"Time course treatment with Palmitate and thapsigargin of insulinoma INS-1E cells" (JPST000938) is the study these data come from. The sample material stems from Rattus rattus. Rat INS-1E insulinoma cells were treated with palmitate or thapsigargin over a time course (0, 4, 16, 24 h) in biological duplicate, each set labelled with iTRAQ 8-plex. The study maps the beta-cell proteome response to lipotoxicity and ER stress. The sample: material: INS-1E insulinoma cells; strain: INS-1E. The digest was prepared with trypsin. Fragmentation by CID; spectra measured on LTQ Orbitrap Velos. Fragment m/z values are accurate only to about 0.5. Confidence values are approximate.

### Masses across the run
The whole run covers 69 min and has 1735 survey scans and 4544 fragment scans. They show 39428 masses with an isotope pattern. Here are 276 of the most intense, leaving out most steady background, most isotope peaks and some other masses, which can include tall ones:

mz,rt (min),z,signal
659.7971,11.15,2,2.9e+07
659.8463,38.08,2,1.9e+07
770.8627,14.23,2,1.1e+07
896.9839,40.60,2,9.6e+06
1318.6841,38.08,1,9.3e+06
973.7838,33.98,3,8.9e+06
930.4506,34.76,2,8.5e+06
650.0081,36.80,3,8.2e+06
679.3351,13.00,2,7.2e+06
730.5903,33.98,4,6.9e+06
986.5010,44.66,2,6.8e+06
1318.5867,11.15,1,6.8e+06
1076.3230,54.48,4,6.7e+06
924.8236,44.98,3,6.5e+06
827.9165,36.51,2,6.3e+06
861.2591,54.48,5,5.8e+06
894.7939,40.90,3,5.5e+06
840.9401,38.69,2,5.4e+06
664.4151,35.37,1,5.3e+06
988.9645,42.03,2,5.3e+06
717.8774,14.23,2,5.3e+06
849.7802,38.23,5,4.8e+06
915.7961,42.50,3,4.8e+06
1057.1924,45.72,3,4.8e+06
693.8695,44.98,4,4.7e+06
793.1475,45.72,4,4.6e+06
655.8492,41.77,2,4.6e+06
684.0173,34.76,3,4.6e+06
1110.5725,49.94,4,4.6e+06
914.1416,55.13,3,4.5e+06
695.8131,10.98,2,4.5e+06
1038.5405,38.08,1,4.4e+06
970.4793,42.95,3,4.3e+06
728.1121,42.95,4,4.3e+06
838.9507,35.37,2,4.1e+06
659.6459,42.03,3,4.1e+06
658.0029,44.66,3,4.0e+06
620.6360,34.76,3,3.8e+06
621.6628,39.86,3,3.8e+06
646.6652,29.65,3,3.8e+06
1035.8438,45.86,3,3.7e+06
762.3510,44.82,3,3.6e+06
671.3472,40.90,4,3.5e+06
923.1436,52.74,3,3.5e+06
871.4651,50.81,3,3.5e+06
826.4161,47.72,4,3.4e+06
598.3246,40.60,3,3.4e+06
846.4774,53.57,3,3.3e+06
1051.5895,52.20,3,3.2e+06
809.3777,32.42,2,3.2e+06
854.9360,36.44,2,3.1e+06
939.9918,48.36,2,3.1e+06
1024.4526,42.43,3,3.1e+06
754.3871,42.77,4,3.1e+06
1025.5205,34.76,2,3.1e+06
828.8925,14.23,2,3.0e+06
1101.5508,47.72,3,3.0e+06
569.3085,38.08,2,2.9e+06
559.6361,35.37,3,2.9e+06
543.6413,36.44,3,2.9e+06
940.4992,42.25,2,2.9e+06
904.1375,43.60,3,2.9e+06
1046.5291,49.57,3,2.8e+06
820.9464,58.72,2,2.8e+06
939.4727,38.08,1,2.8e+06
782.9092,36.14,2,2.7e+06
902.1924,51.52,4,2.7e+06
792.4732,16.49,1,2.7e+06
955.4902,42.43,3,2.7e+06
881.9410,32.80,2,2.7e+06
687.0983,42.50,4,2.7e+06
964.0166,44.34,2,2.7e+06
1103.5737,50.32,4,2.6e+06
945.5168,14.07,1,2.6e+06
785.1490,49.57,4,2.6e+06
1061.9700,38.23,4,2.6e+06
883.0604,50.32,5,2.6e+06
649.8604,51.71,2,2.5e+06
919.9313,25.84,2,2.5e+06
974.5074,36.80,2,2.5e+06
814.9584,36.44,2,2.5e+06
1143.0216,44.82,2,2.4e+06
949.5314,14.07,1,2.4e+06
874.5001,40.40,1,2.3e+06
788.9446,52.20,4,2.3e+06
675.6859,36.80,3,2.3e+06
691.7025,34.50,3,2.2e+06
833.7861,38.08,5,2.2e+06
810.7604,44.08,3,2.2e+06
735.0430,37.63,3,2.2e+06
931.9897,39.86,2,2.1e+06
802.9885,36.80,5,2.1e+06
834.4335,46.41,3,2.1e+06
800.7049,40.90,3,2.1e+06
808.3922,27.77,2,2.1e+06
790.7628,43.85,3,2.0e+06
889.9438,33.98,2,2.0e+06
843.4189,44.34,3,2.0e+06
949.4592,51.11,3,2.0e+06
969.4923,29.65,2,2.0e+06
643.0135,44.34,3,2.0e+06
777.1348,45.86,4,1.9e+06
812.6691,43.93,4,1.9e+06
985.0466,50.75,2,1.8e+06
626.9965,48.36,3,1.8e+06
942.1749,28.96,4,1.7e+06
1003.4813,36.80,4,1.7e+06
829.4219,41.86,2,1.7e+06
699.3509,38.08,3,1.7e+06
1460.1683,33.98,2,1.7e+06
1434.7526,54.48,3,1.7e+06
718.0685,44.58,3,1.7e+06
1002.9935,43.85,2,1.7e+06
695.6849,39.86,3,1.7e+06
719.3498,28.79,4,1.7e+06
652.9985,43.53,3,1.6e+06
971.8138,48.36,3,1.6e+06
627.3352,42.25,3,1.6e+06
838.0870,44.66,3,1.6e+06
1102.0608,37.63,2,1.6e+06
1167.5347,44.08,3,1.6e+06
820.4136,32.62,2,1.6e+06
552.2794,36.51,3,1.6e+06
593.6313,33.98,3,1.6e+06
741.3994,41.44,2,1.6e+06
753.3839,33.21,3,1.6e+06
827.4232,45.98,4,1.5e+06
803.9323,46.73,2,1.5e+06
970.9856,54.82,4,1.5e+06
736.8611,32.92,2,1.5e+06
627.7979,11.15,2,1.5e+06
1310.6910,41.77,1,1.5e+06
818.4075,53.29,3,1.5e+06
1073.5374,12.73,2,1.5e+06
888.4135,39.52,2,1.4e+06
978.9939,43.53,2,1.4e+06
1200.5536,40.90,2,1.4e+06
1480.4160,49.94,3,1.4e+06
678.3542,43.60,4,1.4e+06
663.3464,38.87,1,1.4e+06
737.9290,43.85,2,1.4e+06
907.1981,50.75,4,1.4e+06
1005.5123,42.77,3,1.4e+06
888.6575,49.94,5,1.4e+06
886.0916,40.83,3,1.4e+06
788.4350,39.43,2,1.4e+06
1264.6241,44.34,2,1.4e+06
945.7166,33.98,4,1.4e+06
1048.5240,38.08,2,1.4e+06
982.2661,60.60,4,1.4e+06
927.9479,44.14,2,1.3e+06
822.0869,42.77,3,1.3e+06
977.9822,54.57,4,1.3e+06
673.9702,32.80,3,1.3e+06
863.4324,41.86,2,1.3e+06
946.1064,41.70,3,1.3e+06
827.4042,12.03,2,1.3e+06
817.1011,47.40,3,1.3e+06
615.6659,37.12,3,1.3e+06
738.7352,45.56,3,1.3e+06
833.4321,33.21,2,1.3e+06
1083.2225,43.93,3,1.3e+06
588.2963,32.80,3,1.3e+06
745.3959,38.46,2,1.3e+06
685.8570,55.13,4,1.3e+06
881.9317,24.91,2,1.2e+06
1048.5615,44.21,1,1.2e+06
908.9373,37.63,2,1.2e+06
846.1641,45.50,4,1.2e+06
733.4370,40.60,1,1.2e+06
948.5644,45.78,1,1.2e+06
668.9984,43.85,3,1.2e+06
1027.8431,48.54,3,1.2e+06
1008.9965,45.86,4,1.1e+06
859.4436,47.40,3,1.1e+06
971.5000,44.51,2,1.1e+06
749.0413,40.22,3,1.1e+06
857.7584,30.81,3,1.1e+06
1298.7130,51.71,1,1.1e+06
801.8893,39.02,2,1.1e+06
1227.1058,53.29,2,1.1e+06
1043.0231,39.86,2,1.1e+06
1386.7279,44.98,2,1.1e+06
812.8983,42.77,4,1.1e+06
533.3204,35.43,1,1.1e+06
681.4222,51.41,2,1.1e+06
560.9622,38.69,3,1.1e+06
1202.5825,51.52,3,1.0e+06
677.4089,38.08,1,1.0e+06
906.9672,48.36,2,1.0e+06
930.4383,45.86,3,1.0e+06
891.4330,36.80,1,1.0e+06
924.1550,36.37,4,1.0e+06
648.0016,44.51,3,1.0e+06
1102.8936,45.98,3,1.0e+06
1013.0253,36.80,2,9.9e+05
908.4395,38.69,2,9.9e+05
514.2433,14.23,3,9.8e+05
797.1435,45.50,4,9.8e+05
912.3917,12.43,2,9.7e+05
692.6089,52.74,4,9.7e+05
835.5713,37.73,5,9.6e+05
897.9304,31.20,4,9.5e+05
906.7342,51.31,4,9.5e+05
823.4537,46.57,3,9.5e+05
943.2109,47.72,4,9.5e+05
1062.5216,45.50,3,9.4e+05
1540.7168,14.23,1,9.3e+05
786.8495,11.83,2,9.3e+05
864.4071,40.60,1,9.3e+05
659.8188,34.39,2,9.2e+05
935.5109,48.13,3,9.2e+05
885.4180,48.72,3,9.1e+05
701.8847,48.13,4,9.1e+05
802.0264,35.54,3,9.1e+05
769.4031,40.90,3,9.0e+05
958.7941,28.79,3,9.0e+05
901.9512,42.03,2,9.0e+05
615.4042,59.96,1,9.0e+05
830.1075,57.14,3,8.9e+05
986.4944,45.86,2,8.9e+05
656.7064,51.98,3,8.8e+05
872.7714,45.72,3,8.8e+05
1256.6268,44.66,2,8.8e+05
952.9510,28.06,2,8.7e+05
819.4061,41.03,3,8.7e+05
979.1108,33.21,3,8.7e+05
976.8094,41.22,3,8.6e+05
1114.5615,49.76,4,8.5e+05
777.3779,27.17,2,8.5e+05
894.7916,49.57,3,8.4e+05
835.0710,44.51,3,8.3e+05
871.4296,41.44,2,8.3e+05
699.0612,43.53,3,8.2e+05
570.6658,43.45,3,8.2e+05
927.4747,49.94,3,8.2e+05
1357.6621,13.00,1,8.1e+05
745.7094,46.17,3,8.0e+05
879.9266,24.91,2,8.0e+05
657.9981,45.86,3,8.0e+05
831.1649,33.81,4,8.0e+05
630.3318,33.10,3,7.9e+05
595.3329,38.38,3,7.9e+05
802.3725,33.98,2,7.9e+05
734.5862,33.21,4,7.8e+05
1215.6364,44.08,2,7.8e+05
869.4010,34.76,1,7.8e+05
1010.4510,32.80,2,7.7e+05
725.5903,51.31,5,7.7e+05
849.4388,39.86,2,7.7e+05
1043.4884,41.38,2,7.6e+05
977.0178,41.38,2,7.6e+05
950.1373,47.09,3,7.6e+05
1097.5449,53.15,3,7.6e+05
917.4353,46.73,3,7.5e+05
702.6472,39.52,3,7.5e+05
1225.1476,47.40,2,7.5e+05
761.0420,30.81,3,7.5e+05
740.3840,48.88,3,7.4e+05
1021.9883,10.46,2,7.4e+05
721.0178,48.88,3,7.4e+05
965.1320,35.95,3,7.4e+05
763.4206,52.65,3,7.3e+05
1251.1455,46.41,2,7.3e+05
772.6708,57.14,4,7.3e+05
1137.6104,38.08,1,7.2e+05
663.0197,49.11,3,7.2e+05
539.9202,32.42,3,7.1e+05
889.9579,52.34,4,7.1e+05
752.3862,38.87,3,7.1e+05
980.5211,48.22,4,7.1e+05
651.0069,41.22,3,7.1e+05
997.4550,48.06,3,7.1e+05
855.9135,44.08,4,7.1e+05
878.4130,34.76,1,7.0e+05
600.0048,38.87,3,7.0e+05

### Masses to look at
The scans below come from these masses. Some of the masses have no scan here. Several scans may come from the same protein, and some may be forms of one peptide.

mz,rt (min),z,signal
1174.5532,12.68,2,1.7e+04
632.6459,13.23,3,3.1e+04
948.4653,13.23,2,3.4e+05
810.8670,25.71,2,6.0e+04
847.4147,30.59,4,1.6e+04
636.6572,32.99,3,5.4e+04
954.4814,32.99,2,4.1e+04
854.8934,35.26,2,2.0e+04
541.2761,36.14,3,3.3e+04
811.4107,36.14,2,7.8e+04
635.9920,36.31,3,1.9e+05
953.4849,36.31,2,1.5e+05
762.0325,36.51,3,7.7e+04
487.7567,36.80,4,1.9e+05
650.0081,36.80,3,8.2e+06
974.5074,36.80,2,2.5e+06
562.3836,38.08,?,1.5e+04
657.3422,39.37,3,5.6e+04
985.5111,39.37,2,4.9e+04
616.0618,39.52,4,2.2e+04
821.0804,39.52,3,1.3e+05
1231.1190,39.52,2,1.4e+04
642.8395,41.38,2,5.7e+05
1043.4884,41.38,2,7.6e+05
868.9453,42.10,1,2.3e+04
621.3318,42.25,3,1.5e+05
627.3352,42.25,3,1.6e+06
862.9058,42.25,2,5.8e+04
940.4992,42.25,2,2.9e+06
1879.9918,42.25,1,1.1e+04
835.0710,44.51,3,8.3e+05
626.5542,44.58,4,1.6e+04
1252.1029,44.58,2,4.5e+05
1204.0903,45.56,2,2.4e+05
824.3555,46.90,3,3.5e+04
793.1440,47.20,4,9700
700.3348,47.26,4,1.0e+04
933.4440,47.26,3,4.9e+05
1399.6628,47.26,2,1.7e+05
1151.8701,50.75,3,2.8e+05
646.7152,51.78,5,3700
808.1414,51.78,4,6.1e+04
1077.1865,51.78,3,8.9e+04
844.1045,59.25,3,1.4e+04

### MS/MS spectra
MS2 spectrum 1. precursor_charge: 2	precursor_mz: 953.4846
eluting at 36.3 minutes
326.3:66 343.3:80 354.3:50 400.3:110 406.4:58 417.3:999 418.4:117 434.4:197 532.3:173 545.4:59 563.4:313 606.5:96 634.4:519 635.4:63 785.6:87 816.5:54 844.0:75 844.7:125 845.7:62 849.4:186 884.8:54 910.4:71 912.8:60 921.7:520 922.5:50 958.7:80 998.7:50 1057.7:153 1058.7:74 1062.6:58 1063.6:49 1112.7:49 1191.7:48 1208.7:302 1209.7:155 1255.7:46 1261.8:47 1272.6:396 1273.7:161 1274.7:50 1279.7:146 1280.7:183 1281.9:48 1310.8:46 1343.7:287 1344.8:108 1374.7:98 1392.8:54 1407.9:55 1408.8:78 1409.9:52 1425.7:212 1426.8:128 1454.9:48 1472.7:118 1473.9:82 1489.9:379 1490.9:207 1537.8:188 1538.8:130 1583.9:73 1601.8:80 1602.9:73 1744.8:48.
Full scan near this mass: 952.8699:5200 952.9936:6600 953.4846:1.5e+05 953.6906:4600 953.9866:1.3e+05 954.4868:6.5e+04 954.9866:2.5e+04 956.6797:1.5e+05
Explained peaks:
y4: 417.3
y5: 532.3
y8: 849.4
y10: 1062.6
y12: 1272.6
y13: 1343.7
y14: 1472.7
b1: 434.4
b2: 563.4
b3: 634.4
b5: 844.7
b6: 958.7
b7: 1057.7
b9: 1261.8
b10: 1374.7
b11: 1489.9
y3-NH3: 343.3
y4-NH3: 400.3
y12-NH3: 1255.7
y14-H2O: 1454.9
b2-H2O: 545.4
a1: 406.4
a3: 606.5
a5: 816.5
y4 13C: 418.4
b3 13C: 635.4
b5 13C: 845.7
b7 13C: 1058.7
y10 13C: 1063.6
y12 13C: 1273.7
y13 13C: 1344.8
y14 13C: 1473.9
b11 13C: 1490.9
Ranked matches: {"[+304.2054]-EEAPINVGM[+15.9949]LN[+0.9840]GGQR": "99%"}

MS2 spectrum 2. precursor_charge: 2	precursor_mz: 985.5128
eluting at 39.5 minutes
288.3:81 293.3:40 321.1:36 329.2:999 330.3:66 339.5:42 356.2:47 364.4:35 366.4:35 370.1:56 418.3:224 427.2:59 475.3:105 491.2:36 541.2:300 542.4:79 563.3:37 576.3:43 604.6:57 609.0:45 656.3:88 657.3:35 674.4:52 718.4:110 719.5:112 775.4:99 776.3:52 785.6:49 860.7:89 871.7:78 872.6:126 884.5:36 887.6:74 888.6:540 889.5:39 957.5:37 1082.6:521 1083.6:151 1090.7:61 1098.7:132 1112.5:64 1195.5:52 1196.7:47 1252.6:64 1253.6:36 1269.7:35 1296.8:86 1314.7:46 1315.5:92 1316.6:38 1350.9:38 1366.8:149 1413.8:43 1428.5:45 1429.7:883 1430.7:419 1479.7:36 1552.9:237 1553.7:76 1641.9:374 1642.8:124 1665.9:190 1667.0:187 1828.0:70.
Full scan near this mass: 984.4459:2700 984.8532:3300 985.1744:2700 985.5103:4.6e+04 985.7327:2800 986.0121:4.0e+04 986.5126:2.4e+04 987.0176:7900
Explained peaks:
y3: 329.2
y5: 541.2
y6: 656.3
y7: 785.6
y8: 872.6
y10: 1082.6
y11: 1195.5
y12: 1252.6
y13: 1366.8
y15: 1552.9
b1: 418.3
b2: 475.3
b4: 718.4
b5: 775.4
b6: 888.6
b8: 1098.7
b10: 1314.7
b11: 1429.7
b13: 1641.9
y4-NH3: 427.2
b10-H2O: 1296.8
a3: 576.3
a6: 860.7
a7: 957.5
y5 13C: 542.4
y6 13C: 657.3
b5 13C: 776.3
b6 13C: 889.5
y10 13C: 1083.6
y11 13C: 1196.7
y12 13C: 1253.6
b11 13C: 1430.7
y15 13C: 1553.7
b13 13C: 1642.8
Ranked matches: {"[+304.2054]-LGENGLPISEDPDGPR": "99%"}

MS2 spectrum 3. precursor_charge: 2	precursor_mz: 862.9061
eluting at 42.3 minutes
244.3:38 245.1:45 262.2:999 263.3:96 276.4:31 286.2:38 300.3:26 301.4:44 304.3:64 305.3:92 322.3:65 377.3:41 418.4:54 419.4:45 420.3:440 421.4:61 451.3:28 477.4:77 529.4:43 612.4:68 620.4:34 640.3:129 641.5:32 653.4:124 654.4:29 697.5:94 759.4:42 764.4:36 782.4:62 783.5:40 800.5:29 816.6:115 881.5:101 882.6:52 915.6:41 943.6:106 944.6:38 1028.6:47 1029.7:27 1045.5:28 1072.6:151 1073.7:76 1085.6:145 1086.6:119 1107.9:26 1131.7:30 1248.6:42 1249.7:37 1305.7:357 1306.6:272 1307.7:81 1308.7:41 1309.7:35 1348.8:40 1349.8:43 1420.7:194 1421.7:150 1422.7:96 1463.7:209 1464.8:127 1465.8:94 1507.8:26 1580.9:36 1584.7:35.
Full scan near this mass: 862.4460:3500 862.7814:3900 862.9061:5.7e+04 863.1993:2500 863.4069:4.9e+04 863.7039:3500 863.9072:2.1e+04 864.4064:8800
Explained peaks:
y2: 262.2
y3: 377.3
y5: 653.4
y6: 782.4
y7: 881.5
y8: 1028.6
y9: 1085.6
y10: 1248.6
y11: 1305.7
b1: 420.3
b2: 477.4
b3: 640.3
b4: 697.5
b6: 943.6
b7: 1072.6
b9: 1348.8
b10: 1463.7
y2-H2O: 244.3
y2-NH3: 245.1
y6-H2O: 764.4
a3: 612.4
a5: 816.6
a6: 915.6
b1 13C: 421.4
y5 13C: 654.4
y6 13C: 783.5
y7 13C: 882.6
b6 13C: 944.6
y8 13C: 1029.7
b7 13C: 1073.7
y9 13C: 1086.6
y10 13C: 1249.7
y11 13C: 1306.6
b10 13C: 1464.8
Ranked matches: {"[+304.2054]-N[+0.9840]GYGFVEFEDSR": "98%"}

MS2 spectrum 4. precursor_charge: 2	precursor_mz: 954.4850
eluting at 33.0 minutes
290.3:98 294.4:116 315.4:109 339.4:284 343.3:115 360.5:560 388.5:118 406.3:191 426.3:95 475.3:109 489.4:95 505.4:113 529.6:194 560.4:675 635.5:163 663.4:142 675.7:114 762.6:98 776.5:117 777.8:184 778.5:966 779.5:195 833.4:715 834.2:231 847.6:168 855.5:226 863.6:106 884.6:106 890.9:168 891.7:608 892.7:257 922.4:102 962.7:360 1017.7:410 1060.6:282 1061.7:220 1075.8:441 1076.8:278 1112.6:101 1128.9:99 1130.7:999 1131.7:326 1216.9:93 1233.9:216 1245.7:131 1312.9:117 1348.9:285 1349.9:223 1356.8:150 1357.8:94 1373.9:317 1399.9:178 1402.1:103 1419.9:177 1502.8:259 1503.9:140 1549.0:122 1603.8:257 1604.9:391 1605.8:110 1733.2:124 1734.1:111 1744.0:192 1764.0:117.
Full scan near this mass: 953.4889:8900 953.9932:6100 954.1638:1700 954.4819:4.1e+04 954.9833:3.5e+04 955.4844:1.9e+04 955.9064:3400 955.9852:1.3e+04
Explained peaks:
y3: 360.5
y4: 489.4
y5: 560.4
y7: 776.5
y8: 833.4
y10: 1017.7
y11: 1130.7
y12: 1245.7
y13: 1373.9
y14: 1502.8
b1: 406.3
b3: 663.4
b4: 778.5
b5: 891.7
b6: 962.7
b7: 1075.8
b9: 1233.9
b10: 1348.9
b11: 1419.9
b12: 1549.0
y3-NH3: 343.3
y13-NH3: 1356.8
b9-NH3: 1216.9
a3: 635.5
a5: 863.6
b4 13C: 779.5
b5 13C: 892.7
b7 13C: 1076.8
y11 13C: 1131.7
b10 13C: 1349.9
y13-NH3 13C: 1357.8
y14 13C: 1503.9
Ranked matches: {"[+304.2054]-TEQDLALGTDAEGQR": "99%"}

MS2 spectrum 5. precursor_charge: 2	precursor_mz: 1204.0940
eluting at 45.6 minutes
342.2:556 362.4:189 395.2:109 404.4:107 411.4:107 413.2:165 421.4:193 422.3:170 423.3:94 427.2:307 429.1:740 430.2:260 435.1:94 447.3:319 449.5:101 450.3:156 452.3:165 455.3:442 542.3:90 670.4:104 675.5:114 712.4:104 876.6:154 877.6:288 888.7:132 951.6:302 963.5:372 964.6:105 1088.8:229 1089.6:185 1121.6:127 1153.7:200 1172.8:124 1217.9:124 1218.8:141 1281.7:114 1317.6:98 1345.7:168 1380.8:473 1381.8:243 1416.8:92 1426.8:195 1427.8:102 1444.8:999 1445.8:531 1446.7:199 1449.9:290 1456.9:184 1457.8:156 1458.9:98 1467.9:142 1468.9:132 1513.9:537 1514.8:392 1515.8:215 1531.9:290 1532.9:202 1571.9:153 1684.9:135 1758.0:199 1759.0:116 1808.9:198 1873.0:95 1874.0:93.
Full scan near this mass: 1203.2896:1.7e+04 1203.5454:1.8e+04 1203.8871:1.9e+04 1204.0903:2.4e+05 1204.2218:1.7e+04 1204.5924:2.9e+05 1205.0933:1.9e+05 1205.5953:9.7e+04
Explained peaks:
y4: 422.3
y8: 876.6
y9: 963.5
y13: 1456.9
y14: 1571.9
y15: 1684.9
b1: 362.4
b6: 951.6
b7: 1088.8
b9: 1345.7
b10: 1444.8
b11: 1531.9
b13: 1758.0
b14: 1873.0
b18 2+: 1121.6
y4-H2O: 404.4
b10-H2O: 1426.8
b11-H2O: 1513.9
a2: 447.3
a10: 1416.8
y9 13C: 964.6
b7 13C: 1089.6
b10 13C: 1445.8
y13 13C: 1457.8
b11-H2O 13C: 1514.8
b11 13C: 1532.9
b13 13C: 1759.0
b14 13C: 1874.0
Ranked matches: {"[+304.2054]-GLTM[+15.9949]LDHEQVSPEDLGAQF": "99%"}

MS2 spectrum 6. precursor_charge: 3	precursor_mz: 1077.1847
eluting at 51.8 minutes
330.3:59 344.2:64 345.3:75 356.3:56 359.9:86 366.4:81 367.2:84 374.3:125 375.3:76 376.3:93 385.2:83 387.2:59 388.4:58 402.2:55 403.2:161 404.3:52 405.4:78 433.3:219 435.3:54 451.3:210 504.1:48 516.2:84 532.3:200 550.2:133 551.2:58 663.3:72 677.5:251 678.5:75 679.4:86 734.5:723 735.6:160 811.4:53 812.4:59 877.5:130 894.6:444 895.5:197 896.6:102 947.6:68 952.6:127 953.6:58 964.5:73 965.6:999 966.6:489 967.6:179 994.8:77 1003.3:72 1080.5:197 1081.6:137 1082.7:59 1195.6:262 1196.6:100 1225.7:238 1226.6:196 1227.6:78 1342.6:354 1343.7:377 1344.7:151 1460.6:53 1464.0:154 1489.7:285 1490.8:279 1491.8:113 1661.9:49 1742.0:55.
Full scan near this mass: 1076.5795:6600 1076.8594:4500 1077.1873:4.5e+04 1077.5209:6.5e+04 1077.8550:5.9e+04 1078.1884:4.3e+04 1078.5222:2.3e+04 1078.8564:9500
Explained peaks:
y1: 451.3
y3: 677.5
y4: 734.5
y5: 894.6
y6: 965.6
y8: 1225.7
b1: 433.3
b2: 532.3
b3: 679.4
b5: 952.6
b6: 1080.5
b7: 1195.6
b8: 1342.6
b9: 1489.7
b11: 1661.9
y5-NH3: 877.5
y6-H2O: 947.6
a1: 405.4
a4: 811.4
y3 13C: 678.5
y4 13C: 735.6
y5 13C: 895.5
b5 13C: 953.6
y6 13C: 966.6
b6 13C: 1081.6
b7 13C: 1196.6
y8 13C: 1226.6
b9 13C: 1490.8
Ranked matches: {"[+304.2054]-QVM[+15.9949]C[+57.0215]LQDFFGDDDIFIAC[+57.0215]GPEK[+304.2054]": "99%"}

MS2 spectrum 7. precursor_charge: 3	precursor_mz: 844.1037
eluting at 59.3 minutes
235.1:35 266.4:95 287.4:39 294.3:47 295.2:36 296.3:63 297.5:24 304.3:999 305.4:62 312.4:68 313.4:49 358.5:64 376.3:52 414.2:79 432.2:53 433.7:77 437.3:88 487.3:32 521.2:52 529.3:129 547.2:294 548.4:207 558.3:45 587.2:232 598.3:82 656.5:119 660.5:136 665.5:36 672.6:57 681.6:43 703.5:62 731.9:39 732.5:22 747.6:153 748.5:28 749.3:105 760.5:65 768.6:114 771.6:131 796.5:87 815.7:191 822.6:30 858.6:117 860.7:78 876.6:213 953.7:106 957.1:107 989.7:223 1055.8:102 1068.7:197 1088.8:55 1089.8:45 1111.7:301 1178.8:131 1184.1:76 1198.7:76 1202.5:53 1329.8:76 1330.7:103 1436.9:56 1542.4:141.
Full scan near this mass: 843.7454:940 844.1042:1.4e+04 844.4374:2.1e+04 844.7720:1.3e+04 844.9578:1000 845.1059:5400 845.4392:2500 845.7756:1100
Explained peaks:
y2: 304.3
y3: 432.2
y5: 660.5
y6: 747.6
y7: 876.6
y8: 989.7
y9: 1088.8
b4: 768.6
b7: 1111.7
b9: 1329.8
b9 2+: 665.5
b11 2+: 771.6
b18 2+: 1178.8
y4-H2O: 529.3
y7-H2O: 858.6
b9-H2O 2+: 656.5
y6 13C: 748.5
y9 13C: 1089.8
Ranked matches: {"[+304.2054]-QSFTVEDFALVLESIDQER": "99%"}

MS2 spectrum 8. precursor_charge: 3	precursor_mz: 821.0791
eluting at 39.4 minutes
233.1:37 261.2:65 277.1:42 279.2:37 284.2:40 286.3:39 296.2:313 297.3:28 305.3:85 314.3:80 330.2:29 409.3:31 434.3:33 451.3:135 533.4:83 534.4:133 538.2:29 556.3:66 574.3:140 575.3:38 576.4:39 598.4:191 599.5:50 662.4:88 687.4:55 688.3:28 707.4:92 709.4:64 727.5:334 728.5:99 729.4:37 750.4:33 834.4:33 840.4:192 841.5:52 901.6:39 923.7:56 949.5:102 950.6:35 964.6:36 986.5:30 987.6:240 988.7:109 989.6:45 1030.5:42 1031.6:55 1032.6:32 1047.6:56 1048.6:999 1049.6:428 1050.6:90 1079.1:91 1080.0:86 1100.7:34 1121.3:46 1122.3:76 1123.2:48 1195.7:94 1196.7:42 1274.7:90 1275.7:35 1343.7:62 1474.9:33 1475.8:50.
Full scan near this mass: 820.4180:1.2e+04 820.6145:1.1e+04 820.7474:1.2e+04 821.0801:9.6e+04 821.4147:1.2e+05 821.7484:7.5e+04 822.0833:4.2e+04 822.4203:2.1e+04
Explained peaks:
y1: 451.3
y2: 598.4
y3: 727.5
y4: 840.4
y5: 987.6
y6: 1100.7
y9 2+: 707.4
b1: 434.3
b2: 533.4
b3: 662.4
b5: 834.4
b6: 949.5
b7: 1048.6
b9: 1274.7
b11: 1474.9
y3-H2O: 709.4
b7-H2O: 1030.5
b10-H2O: 1343.7
b14-H2O 2+: 923.7
y2 13C: 599.5
y3 13C: 728.5
y4 13C: 841.5
b6 13C: 950.6
y5 13C: 988.7
b7 13C: 1049.6
b9 13C: 1275.7
Ranked matches: {"[+304.2054]-EVEGDDVPESIM[+15.9949]LEM[+15.9949]K[+304.2054]": "99%"}

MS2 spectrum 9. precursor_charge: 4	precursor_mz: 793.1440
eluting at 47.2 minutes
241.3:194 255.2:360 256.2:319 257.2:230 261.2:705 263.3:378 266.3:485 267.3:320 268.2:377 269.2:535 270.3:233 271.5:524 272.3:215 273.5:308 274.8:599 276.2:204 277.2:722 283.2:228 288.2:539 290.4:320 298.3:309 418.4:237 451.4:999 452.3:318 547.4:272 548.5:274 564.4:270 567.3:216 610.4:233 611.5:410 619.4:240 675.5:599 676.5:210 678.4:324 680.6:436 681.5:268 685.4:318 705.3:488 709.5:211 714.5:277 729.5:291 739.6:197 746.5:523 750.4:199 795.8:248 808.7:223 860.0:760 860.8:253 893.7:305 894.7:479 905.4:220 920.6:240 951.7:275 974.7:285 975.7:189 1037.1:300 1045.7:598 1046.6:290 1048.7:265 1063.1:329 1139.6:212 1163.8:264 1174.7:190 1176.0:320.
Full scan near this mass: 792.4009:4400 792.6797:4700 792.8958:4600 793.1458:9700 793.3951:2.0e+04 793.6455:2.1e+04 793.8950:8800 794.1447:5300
Explained peaks:
y1: 451.4
y2: 611.5
y4: 739.6
y6: 893.7
y19 2+: 1063.1
b1: 418.4
b3: 675.5
b6: 974.7
b7: 1045.7
b8: 1174.7
b4-NH3: 729.5
b4 or y14 2+: 746.5
y1 13C: 452.3
b3 13C: 676.5
b6 13C: 975.7
Ranked matches: {"[+304.2054]-LQEALDAEM[+15.9949]LEDEAGVGGAGPGGAC[+57.0215]K[+304.2054]": "90%"}

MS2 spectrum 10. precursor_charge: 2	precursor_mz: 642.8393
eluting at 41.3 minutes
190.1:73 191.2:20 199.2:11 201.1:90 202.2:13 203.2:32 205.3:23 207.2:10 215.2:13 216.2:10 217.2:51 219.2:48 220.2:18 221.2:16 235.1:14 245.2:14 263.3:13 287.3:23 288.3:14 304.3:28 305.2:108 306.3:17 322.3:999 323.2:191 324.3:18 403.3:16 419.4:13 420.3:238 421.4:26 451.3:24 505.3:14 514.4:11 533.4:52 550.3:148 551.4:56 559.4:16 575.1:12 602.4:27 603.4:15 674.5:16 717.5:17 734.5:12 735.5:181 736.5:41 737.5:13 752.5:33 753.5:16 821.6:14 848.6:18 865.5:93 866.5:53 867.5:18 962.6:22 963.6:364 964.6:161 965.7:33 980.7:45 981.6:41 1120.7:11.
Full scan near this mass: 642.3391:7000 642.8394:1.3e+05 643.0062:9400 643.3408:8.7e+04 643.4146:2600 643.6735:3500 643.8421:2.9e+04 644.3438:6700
Explained peaks:
y2: 322.3
y4: 550.3
y6: 752.5
y7: 865.5
b1: 420.3
b4: 735.5
b6: 963.6
y2-H2O: 304.3
y2-NH3: 305.2
b3-H2O: 602.4
b1 13C: 421.4
y4 13C: 551.4
b4 13C: 736.5
y6 13C: 753.5
y7 13C: 866.5
b6 13C: 964.6
Ranked matches: {"[+304.2054]-DLSDLDFR": "95%"}

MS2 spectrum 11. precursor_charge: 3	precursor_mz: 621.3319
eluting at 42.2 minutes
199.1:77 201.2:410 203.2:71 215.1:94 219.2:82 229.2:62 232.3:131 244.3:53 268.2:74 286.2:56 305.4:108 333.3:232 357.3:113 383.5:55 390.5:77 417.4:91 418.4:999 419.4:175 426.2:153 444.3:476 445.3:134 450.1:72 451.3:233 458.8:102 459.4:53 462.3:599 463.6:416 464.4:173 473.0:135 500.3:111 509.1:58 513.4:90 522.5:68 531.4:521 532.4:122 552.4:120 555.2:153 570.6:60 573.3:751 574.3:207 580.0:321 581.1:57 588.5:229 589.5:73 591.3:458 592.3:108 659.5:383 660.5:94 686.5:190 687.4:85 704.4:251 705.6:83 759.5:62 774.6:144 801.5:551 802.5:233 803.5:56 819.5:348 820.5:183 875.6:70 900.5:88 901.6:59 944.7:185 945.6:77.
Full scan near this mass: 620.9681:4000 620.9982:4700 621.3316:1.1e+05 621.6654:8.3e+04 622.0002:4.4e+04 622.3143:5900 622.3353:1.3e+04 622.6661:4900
Explained peaks: none
Ranked matches: not identified

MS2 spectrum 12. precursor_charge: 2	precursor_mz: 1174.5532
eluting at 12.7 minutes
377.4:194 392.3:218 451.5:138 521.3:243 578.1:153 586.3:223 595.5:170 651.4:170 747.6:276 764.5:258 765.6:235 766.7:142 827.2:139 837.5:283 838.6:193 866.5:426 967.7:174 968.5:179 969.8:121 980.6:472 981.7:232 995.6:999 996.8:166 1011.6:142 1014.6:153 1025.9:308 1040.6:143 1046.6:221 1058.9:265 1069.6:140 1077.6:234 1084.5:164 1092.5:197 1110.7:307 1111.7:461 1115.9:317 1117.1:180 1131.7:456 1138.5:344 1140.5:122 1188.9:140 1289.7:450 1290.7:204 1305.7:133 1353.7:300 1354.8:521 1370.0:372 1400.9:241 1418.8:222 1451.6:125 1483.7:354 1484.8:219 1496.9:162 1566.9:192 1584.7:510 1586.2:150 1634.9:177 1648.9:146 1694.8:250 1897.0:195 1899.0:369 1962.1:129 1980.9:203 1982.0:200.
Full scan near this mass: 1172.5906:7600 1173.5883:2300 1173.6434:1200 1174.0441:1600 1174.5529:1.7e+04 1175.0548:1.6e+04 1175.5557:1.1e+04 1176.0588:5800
Explained peaks:
y1: 451.5
y4: 764.5
y6: 980.6
y9: 1353.7
b1: 392.3
b2: 521.3
b5: 866.5
b6: 995.6
b7: 1092.5
b11: 1584.7
y4-NH3: 747.6
b12-H2O: 1694.8
y6 13C: 981.7
Ranked matches: {"[+304.2054]-SEESEEPM[+15.9949]ETDQNAK[+304.2054]": "99%"}

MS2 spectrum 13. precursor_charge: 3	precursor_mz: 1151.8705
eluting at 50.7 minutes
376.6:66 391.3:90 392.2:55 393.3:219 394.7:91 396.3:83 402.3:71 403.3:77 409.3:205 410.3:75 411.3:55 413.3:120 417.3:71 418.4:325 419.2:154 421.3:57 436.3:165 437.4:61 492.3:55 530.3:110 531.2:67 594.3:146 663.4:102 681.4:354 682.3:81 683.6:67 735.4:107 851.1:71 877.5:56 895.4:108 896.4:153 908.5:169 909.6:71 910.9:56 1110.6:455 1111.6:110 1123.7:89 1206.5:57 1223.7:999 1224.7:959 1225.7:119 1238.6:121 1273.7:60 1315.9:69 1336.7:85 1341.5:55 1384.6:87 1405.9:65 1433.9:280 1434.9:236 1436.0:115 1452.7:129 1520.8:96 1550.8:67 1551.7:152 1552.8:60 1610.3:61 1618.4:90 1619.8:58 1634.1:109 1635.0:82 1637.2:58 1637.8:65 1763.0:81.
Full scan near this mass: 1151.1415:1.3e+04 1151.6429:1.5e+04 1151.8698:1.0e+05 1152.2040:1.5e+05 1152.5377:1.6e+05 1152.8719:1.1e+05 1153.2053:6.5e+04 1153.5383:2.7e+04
Explained peaks:
y12: 1384.6
y15 2+: 910.9
y22 2+: 1273.7
b1: 418.4
b6: 908.5
b8: 1110.6
b9: 1223.7
b11: 1433.9
b12: 1520.8
b14: 1763.0
y3-H2O: 402.3
y3-NH3: 403.3
b21-H2O 2+: 1336.7
a11: 1405.9
b6 13C: 909.6
b8 13C: 1111.6
b9 13C: 1224.7
b11 13C: 1434.9
Ranked matches: {"[+304.2054]-LM[+15.9949]SANASDLPLSIEC[+57.0215]FM[+31.9898]NDIDVSGTMNR": "25%", "[+304.2054]-LM[+15.9949]SANASDLPLSIEC[+57.0215]FMNDIDVSGTM[+31.9898]NR": "10%"}

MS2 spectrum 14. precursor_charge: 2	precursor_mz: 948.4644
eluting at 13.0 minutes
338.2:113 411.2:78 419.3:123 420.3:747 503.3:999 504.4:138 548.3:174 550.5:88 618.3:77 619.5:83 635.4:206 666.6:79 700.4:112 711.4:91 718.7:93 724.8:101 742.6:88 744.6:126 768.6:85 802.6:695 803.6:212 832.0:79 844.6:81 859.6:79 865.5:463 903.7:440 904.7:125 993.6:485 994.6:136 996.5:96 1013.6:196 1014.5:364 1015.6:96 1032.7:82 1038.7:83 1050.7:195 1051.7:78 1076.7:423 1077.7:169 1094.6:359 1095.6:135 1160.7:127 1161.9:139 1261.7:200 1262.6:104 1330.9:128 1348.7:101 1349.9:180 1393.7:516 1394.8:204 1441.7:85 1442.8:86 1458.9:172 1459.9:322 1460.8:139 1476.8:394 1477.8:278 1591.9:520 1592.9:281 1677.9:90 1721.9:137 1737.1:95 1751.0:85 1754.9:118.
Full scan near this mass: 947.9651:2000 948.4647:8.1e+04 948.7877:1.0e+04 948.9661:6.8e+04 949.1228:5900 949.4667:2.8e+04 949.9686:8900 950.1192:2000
Explained peaks:
y4: 503.3
y7: 802.6
y8: 903.7
y10: 1160.7
y11: 1261.7
y12: 1348.7
y13: 1476.8
b1: 420.3
b2: 548.3
b3: 635.4
b5: 865.5
b6: 993.6
b7: 1094.6
b10: 1393.7
b13: 1721.9
y9-H2O: 1013.6
b7-H2O: 1076.7
y4 13C: 504.4
y7 13C: 803.6
y8 13C: 904.7
b6 13C: 994.6
b7 13C: 1095.6
y11 13C: 1262.6
b10 13C: 1394.8
y13 13C: 1477.8
Ranked matches: {"[+304.2054]-DQSTEQTPSDLSQR": "99%"}

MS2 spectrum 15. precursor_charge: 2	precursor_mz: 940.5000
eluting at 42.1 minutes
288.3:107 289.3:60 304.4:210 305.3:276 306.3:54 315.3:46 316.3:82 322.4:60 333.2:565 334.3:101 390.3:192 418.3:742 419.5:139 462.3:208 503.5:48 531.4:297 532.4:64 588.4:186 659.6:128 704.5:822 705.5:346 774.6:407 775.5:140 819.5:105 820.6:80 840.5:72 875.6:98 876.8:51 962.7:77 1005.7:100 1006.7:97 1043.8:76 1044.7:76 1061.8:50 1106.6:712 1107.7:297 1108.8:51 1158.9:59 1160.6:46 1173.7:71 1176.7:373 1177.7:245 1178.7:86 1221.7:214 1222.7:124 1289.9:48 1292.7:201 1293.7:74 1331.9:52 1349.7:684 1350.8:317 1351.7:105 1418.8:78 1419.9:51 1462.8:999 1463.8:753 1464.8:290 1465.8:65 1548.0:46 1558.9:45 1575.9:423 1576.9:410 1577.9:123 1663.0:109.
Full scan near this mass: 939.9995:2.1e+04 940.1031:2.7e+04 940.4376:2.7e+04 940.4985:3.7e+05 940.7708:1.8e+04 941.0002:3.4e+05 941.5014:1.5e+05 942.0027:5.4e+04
Explained peaks:
y3: 333.2
y4: 462.3
y6: 704.5
y7: 819.5
y9: 1005.7
y10: 1106.6
y11: 1221.7
y12: 1292.7
y13: 1349.7
y14: 1462.8
b1: 418.3
b2: 531.4
b3: 588.4
b4: 659.6
b5: 774.6
b6: 875.6
b7: 962.7
b8: 1061.8
b9: 1176.7
b10: 1289.9
b11: 1418.8
b12: 1548.0
y3-H2O: 315.3
y3-NH3: 316.3
b8-H2O: 1043.8
a1: 390.3
b1 13C: 419.5
b2 13C: 532.4
y6 13C: 705.5
b5 13C: 775.5
y10 13C: 1107.7
b9 13C: 1177.7
y11 13C: 1222.7
y12 13C: 1293.7
y13 13C: 1350.8
b11 13C: 1419.9
y14 13C: 1463.8
Ranked matches: {"[+304.2054]-ILGADTSVDLEETGR": "99%"}

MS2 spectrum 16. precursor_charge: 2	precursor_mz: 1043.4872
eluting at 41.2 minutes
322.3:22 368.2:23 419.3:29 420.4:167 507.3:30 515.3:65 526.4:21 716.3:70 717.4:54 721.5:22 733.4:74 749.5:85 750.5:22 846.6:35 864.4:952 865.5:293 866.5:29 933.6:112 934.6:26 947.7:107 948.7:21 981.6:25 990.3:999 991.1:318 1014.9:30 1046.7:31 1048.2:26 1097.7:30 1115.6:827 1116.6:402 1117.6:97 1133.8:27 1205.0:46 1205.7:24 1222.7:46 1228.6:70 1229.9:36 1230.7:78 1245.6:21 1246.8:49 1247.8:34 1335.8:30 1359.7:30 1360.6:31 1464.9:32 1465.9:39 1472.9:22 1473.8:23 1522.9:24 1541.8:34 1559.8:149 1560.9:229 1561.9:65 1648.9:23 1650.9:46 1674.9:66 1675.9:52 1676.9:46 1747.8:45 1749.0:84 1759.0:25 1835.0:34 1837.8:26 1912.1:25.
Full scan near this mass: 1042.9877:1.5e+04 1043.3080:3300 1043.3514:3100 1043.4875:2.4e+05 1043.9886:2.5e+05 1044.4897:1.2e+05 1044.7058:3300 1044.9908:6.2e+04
Explained peaks: none
Ranked matches: no peptide assigned

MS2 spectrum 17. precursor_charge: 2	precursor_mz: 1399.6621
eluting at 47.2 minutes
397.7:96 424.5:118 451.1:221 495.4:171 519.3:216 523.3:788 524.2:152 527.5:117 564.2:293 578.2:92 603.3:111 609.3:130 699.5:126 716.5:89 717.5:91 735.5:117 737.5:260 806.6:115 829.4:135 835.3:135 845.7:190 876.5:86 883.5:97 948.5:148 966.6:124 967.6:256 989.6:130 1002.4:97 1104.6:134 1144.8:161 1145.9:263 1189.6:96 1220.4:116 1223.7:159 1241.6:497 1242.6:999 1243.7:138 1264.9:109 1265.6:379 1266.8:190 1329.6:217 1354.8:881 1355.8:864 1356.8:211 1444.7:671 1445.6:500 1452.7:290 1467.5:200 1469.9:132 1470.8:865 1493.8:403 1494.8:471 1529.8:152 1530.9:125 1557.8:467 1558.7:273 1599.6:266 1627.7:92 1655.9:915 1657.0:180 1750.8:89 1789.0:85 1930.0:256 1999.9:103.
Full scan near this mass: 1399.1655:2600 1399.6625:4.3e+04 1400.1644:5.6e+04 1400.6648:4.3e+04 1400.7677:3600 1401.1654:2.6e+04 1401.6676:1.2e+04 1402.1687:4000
Explained peaks:
y5: 603.3
y6: 716.5
y7: 845.7
y10: 1144.8
y11: 1241.6
y12: 1354.8
y13: 1469.9
y13 2+: 735.5
y15: 1655.9
b1: 523.3
b8: 1329.6
b9: 1444.7
b10: 1557.8
y6-NH3: 699.5
y11-H2O: 1223.7
y13-NH3: 1452.7
a1: 495.4
a5: 1002.4
b1 13C: 524.2
y12 13C: 1355.8
b9 13C: 1445.6
b10 13C: 1558.7
y15 13C: 1657.0
Ranked matches: {"[+304.2054]-W[+31.9898]M[+15.9949]EAC[+57.0215]LGEDLPPTTELEEGLR": "90%"}

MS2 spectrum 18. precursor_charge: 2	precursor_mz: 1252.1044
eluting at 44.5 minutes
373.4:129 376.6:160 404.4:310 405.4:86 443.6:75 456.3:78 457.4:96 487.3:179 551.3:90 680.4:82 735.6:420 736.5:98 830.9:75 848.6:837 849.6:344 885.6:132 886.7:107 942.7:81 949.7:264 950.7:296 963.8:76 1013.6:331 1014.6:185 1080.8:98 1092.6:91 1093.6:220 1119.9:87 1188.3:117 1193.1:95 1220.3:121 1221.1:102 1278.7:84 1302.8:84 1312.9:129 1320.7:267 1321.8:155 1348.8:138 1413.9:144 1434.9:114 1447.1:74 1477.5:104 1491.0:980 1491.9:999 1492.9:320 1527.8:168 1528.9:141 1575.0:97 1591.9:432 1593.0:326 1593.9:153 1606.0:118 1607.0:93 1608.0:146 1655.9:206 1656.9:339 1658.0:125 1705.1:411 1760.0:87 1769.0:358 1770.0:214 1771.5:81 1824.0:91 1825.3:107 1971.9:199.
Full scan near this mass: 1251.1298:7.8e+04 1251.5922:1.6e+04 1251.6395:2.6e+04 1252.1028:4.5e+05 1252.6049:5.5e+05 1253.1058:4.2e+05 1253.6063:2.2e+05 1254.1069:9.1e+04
Explained peaks:
y6: 735.6
y7: 848.6
y8: 963.8
y9: 1092.6
y11: 1320.7
y13: 1491.0
y14: 1606.0
y16: 1824.0
b1: 404.4
b2: 551.3
b3: 680.4
b6: 1013.6
b12: 1655.9
b13: 1769.0
y11-H2O: 1302.8
a1: 376.6
b1 13C: 405.4
y6 13C: 736.5
y7 13C: 849.6
b6 13C: 1014.6
y11 13C: 1321.8
y13 13C: 1491.9
y14 13C: 1607.0
b13 13C: 1770.0
Ranked matches: {"[+304.2054]-VM[+15.9949]EM[+15.9949]ADGIEVEDLPQFTSR": "99%"}

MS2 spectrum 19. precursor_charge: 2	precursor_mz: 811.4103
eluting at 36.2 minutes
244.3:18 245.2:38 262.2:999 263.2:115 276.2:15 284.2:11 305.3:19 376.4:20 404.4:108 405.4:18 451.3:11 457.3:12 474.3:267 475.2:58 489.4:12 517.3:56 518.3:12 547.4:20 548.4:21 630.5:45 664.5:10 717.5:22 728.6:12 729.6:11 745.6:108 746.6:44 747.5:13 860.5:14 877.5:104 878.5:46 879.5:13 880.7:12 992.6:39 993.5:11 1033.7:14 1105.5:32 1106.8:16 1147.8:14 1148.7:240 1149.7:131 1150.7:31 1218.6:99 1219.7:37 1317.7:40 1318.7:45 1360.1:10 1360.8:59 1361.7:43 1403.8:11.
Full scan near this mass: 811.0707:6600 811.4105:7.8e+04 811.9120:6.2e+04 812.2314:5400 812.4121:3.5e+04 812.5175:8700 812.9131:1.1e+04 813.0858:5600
Explained peaks:
y2: 262.2
y4: 474.3
y8: 877.5
y9: 992.6
y10: 1105.5
y11: 1218.6
b1: 404.4
b3: 630.5
b4: 745.6
b8: 1148.7
b10: 1360.8
y2-NH3: 245.2
a2: 489.4
b1 13C: 405.4
y4 13C: 475.2
b4 13C: 746.6
y8 13C: 878.5
y9 13C: 993.5
b8 13C: 1149.7
y11 13C: 1219.7
b10 13C: 1361.7
Ranked matches: {"[+304.2054]-VLLDC[+57.0215]GADPDSR": "99%"}

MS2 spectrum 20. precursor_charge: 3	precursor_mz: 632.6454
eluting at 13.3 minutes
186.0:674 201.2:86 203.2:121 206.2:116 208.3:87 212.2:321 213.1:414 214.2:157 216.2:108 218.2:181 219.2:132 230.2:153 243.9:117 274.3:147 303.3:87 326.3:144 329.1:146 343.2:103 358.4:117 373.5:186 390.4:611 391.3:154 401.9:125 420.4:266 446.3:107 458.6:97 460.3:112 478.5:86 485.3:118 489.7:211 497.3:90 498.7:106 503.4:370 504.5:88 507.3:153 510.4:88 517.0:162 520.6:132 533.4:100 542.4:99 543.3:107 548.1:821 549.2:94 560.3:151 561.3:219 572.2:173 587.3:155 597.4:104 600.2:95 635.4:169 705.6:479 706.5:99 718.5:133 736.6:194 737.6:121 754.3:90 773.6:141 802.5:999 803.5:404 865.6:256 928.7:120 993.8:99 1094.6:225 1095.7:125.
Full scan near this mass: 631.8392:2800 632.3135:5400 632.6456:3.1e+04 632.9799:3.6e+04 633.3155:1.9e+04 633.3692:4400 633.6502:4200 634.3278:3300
The same neutral mass as scan 14, at another charge and at about the same time. Shared peaks include that scan's b1, b3, b5, b7, y4 and y7.
Explained peaks:
y2: 303.3
y3: 390.4
y4: 503.4
y6: 705.6
y7: 802.5
y7 2+: 401.9
b1: 420.4
b3: 635.4
b4: 736.6
b5: 865.6
b7: 1094.6
b7 2+: 548.1
b11 2+: 754.3
b4-H2O: 718.5
y3 13C: 391.3
y4 13C: 504.5
y6 13C: 706.5
b4 13C: 737.6
y7 13C: 803.5
b7 13C: 1095.7
Ranked matches: {"[+304.2054]-DQSTEQTPSDLSQR": "99%"}

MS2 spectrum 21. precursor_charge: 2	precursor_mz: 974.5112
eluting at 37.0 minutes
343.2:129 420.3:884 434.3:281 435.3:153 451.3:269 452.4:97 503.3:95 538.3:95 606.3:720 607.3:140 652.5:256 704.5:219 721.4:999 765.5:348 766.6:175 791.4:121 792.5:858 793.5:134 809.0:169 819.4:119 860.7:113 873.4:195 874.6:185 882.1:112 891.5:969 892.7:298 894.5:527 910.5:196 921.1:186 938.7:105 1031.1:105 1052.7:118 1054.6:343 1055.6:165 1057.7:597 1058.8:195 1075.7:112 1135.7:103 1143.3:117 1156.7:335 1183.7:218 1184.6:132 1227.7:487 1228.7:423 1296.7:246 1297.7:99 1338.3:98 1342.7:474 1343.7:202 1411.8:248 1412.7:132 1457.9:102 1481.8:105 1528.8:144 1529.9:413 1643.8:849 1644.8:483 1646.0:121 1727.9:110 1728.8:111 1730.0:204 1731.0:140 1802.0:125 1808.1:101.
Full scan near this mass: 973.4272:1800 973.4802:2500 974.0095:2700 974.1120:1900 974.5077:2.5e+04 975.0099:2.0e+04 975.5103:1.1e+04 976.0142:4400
Explained peaks:
y1: 451.3
y2: 538.3
y3: 652.5
y4: 765.5
y5: 894.5
y6: 1057.7
y7: 1156.7
y8: 1227.7
y9: 1342.7
y10: 1457.9
y11: 1528.8
b1: 420.3
b3: 606.3
b4: 721.4
b5: 792.5
b6: 891.5
b7: 1054.6
b8: 1183.7
b9: 1296.7
y1-NH3: 434.3
b6-H2O: 873.4
y1 13C: 452.4
b3 13C: 607.3
y4 13C: 766.6
b5 13C: 793.5
b6 13C: 892.7
b7 13C: 1055.6
y6 13C: 1058.8
b8 13C: 1184.6
y8 13C: 1228.7
b9 13C: 1297.7
y9 13C: 1343.7
Ranked matches: {"[+304.2054]-DADDAVYELNSK[+304.2054]": "99%"}

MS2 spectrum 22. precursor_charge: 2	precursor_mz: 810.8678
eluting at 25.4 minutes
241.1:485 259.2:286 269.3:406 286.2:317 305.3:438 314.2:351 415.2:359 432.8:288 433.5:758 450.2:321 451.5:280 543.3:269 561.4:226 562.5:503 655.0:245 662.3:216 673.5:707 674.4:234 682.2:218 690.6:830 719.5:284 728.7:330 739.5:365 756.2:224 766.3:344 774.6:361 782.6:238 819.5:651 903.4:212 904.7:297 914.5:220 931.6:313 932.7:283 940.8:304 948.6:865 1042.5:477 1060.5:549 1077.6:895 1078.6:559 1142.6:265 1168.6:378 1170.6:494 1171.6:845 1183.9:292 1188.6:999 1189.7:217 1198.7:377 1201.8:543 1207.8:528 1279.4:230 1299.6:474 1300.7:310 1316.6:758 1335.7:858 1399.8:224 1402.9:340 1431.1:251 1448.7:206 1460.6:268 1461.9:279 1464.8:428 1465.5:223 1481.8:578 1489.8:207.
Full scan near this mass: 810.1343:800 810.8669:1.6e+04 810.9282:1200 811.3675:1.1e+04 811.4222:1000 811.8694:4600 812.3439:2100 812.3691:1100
Explained peaks: none
Ranked matches: unknown

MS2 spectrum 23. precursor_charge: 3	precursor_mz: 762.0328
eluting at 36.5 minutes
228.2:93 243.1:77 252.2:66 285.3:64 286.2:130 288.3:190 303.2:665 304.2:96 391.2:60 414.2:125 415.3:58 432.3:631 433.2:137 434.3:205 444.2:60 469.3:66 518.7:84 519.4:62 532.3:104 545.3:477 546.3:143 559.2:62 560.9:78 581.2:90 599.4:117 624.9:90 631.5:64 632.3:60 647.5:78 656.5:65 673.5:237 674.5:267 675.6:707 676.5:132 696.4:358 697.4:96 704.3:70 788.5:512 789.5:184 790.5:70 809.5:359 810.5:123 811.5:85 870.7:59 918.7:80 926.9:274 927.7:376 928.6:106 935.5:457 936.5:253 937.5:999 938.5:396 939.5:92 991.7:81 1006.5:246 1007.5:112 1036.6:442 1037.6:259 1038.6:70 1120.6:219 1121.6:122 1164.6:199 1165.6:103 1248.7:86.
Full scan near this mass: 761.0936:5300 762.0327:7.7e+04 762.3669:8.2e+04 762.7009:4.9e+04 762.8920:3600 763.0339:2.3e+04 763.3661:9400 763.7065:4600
Explained peaks:
y2: 303.2
y3: 432.3
y4: 545.3
y5: 673.5
y6: 788.5
y7: 935.5
y8: 1006.5
y9: 1120.6
y9 2+: 560.9
y10: 1248.7
y10 2+: 624.9
y11 2+: 674.5
b1: 434.3
b3: 696.4
b4: 809.5
b5: 937.5
b5 2+: 469.3
b6: 1036.6
b7: 1164.6
b9 2+: 675.6
b12 2+: 870.7
b13 2+: 926.9
b14 2+: 991.7
y2-H2O: 285.3
y2-NH3: 286.2
y3-H2O: 414.2
y5-NH3: 656.5
y3 13C: 433.2
y4 13C: 546.3
b3 13C: 697.4
y6 13C: 789.5
b4 13C: 810.5
y7 13C: 936.5
b5 13C: 938.5
y8 13C: 1007.5
b6 13C: 1037.6
y9 13C: 1121.6
b7 13C: 1165.6
Ranked matches: {"[+304.2054]-EM[+15.9949]DLQVQNAM[+15.9949]DQLEQR": "99%"}

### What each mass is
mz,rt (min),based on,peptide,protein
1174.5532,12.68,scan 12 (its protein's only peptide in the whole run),[+304.2054]-SEESEEPM[+15.9949]ETDQNAK[+304.2054],Hspa4 (rests on one peptide)
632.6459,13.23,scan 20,[+304.2054]-DQSTEQTPSDLSQR,Vcpip1
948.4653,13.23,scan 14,[+304.2054]-DQSTEQTPSDLSQR,Vcpip1
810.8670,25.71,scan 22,not assigned,-
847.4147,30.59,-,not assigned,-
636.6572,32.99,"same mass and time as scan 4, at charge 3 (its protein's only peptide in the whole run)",[+304.2054]-TEQDLALGTDAEGQR,Stxbp3 (rests on one peptide)
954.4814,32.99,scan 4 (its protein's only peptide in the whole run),[+304.2054]-TEQDLALGTDAEGQR,Stxbp3 (rests on one peptide)
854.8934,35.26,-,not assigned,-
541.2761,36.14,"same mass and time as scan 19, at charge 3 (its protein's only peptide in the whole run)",[+304.2054]-VLLDC[+57.0215]GADPDSR,Fem1a (rests on one peptide)
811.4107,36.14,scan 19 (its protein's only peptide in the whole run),[+304.2054]-VLLDC[+57.0215]GADPDSR,Fem1a (rests on one peptide)
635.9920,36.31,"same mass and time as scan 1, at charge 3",[+304.2054]-EEAPINVGM[+15.9949]LN[+0.9840]GGQR,Ddhd2
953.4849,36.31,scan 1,[+304.2054]-EEAPINVGM[+15.9949]LN[+0.9840]GGQR,Ddhd2
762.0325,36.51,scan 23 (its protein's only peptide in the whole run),[+304.2054]-EM[+15.9949]DLQVQNAM[+15.9949]DQLEQR,Ing3 (rests on one peptide)
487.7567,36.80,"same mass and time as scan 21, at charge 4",[+304.2054]-DADDAVYELNSK[+304.2054],Srsf6
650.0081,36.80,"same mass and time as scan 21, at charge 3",[+304.2054]-DADDAVYELNSK[+304.2054],Srsf6
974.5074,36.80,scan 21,[+304.2054]-DADDAVYELNSK[+304.2054],Srsf6
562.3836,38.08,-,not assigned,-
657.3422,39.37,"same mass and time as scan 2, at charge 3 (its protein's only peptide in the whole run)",[+304.2054]-LGENGLPISEDPDGPR,Patz1 (rests on one peptide)
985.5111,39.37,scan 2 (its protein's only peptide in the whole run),[+304.2054]-LGENGLPISEDPDGPR,Patz1 (rests on one peptide)
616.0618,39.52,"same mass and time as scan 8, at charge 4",[+304.2054]-EVEGDDVPESIM[+15.9949]LEM[+15.9949]K[+304.2054],Hnrnpul2
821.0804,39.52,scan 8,[+304.2054]-EVEGDDVPESIM[+15.9949]LEM[+15.9949]K[+304.2054],Hnrnpul2
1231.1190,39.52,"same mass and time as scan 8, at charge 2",[+304.2054]-EVEGDDVPESIM[+15.9949]LEM[+15.9949]K[+304.2054],Hnrnpul2
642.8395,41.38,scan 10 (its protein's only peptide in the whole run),[+304.2054]-DLSDLDFR,Rbm6 (rests on one peptide)
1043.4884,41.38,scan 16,not assigned,-
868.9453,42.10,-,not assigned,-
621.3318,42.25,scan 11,not assigned,-
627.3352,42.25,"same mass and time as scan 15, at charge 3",[+304.2054]-ILGADTSVDLEETGR,Atp5f1a
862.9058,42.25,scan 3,[+304.2054]-N[+0.9840]GYGFVEFEDSR,Srsf6
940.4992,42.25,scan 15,[+304.2054]-ILGADTSVDLEETGR,Atp5f1a
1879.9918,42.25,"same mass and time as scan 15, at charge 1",[+304.2054]-ILGADTSVDLEETGR,Atp5f1a
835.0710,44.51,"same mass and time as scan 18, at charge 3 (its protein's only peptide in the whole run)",[+304.2054]-VM[+15.9949]EM[+15.9949]ADGIEVEDLPQFTSR,Cdkn2aipnl (rests on one peptide)
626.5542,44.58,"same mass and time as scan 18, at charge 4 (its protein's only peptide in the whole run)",[+304.2054]-VM[+15.9949]EM[+15.9949]ADGIEVEDLPQFTSR,Cdkn2aipnl (rests on one peptide)
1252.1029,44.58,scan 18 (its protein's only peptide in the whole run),[+304.2054]-VM[+15.9949]EM[+15.9949]ADGIEVEDLPQFTSR,Cdkn2aipnl (rests on one peptide)
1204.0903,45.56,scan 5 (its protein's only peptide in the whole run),[+304.2054]-GLTM[+15.9949]LDHEQVSPEDLGAQF,Sae1 (rests on one peptide)
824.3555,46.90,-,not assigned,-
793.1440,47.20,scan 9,[+304.2054]-LQEALDAEM[+15.9949]LEDEAGVGGAGPGGAC[+57.0215]K[+304.2054],Hnrnpul2
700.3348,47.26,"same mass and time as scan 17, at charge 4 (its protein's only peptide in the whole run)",[+304.2054]-W[+31.9898]M[+15.9949]EAC[+57.0215]LGEDLPPTTELEEGLR,Iqgap1 (rests on one peptide)
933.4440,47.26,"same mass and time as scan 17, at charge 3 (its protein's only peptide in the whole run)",[+304.2054]-W[+31.9898]M[+15.9949]EAC[+57.0215]LGEDLPPTTELEEGLR,Iqgap1 (rests on one peptide)
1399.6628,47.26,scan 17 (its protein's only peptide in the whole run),[+304.2054]-W[+31.9898]M[+15.9949]EAC[+57.0215]LGEDLPPTTELEEGLR,Iqgap1 (rests on one peptide)
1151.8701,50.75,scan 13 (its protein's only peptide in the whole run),[+304.2054]-LM[+15.9949]SANASDLPLSIEC[+57.0215]FM[+31.9898]NDIDVSGTMNR (only a guess),"Hspa4, if the peptide is right (rests on one peptide)"
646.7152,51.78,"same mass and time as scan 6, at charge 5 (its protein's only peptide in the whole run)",[+304.2054]-QVM[+15.9949]C[+57.0215]LQDFFGDDDIFIAC[+57.0215]GPEK[+304.2054],Dclk1 (rests on one peptide)
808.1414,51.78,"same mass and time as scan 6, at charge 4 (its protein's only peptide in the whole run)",[+304.2054]-QVM[+15.9949]C[+57.0215]LQDFFGDDDIFIAC[+57.0215]GPEK[+304.2054],Dclk1 (rests on one peptide)
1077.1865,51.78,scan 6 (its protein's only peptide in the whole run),[+304.2054]-QVM[+15.9949]C[+57.0215]LQDFFGDDDIFIAC[+57.0215]GPEK[+304.2054],Dclk1 (rests on one peptide)
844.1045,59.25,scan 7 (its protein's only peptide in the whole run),[+304.2054]-QSFTVEDFALVLESIDQER,Sacs (rests on one peptide)

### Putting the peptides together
- Scans 3 and 21: 2 peptides of Serine/arginine-rich splicing factor 6 (Srsf6, G3V6S8, Rattus norvegicus). These scans cover residues 35-58 of its 339 residues.
- Scans 8 and 9: 2 peptides of Heterogeneous nuclear ribonucleoprotein U-like protein 2 (Hnrnpul2, A6HZV0, Rattus norvegicus). These scans cover residues 33-58 and 589-604 of its 758 residues.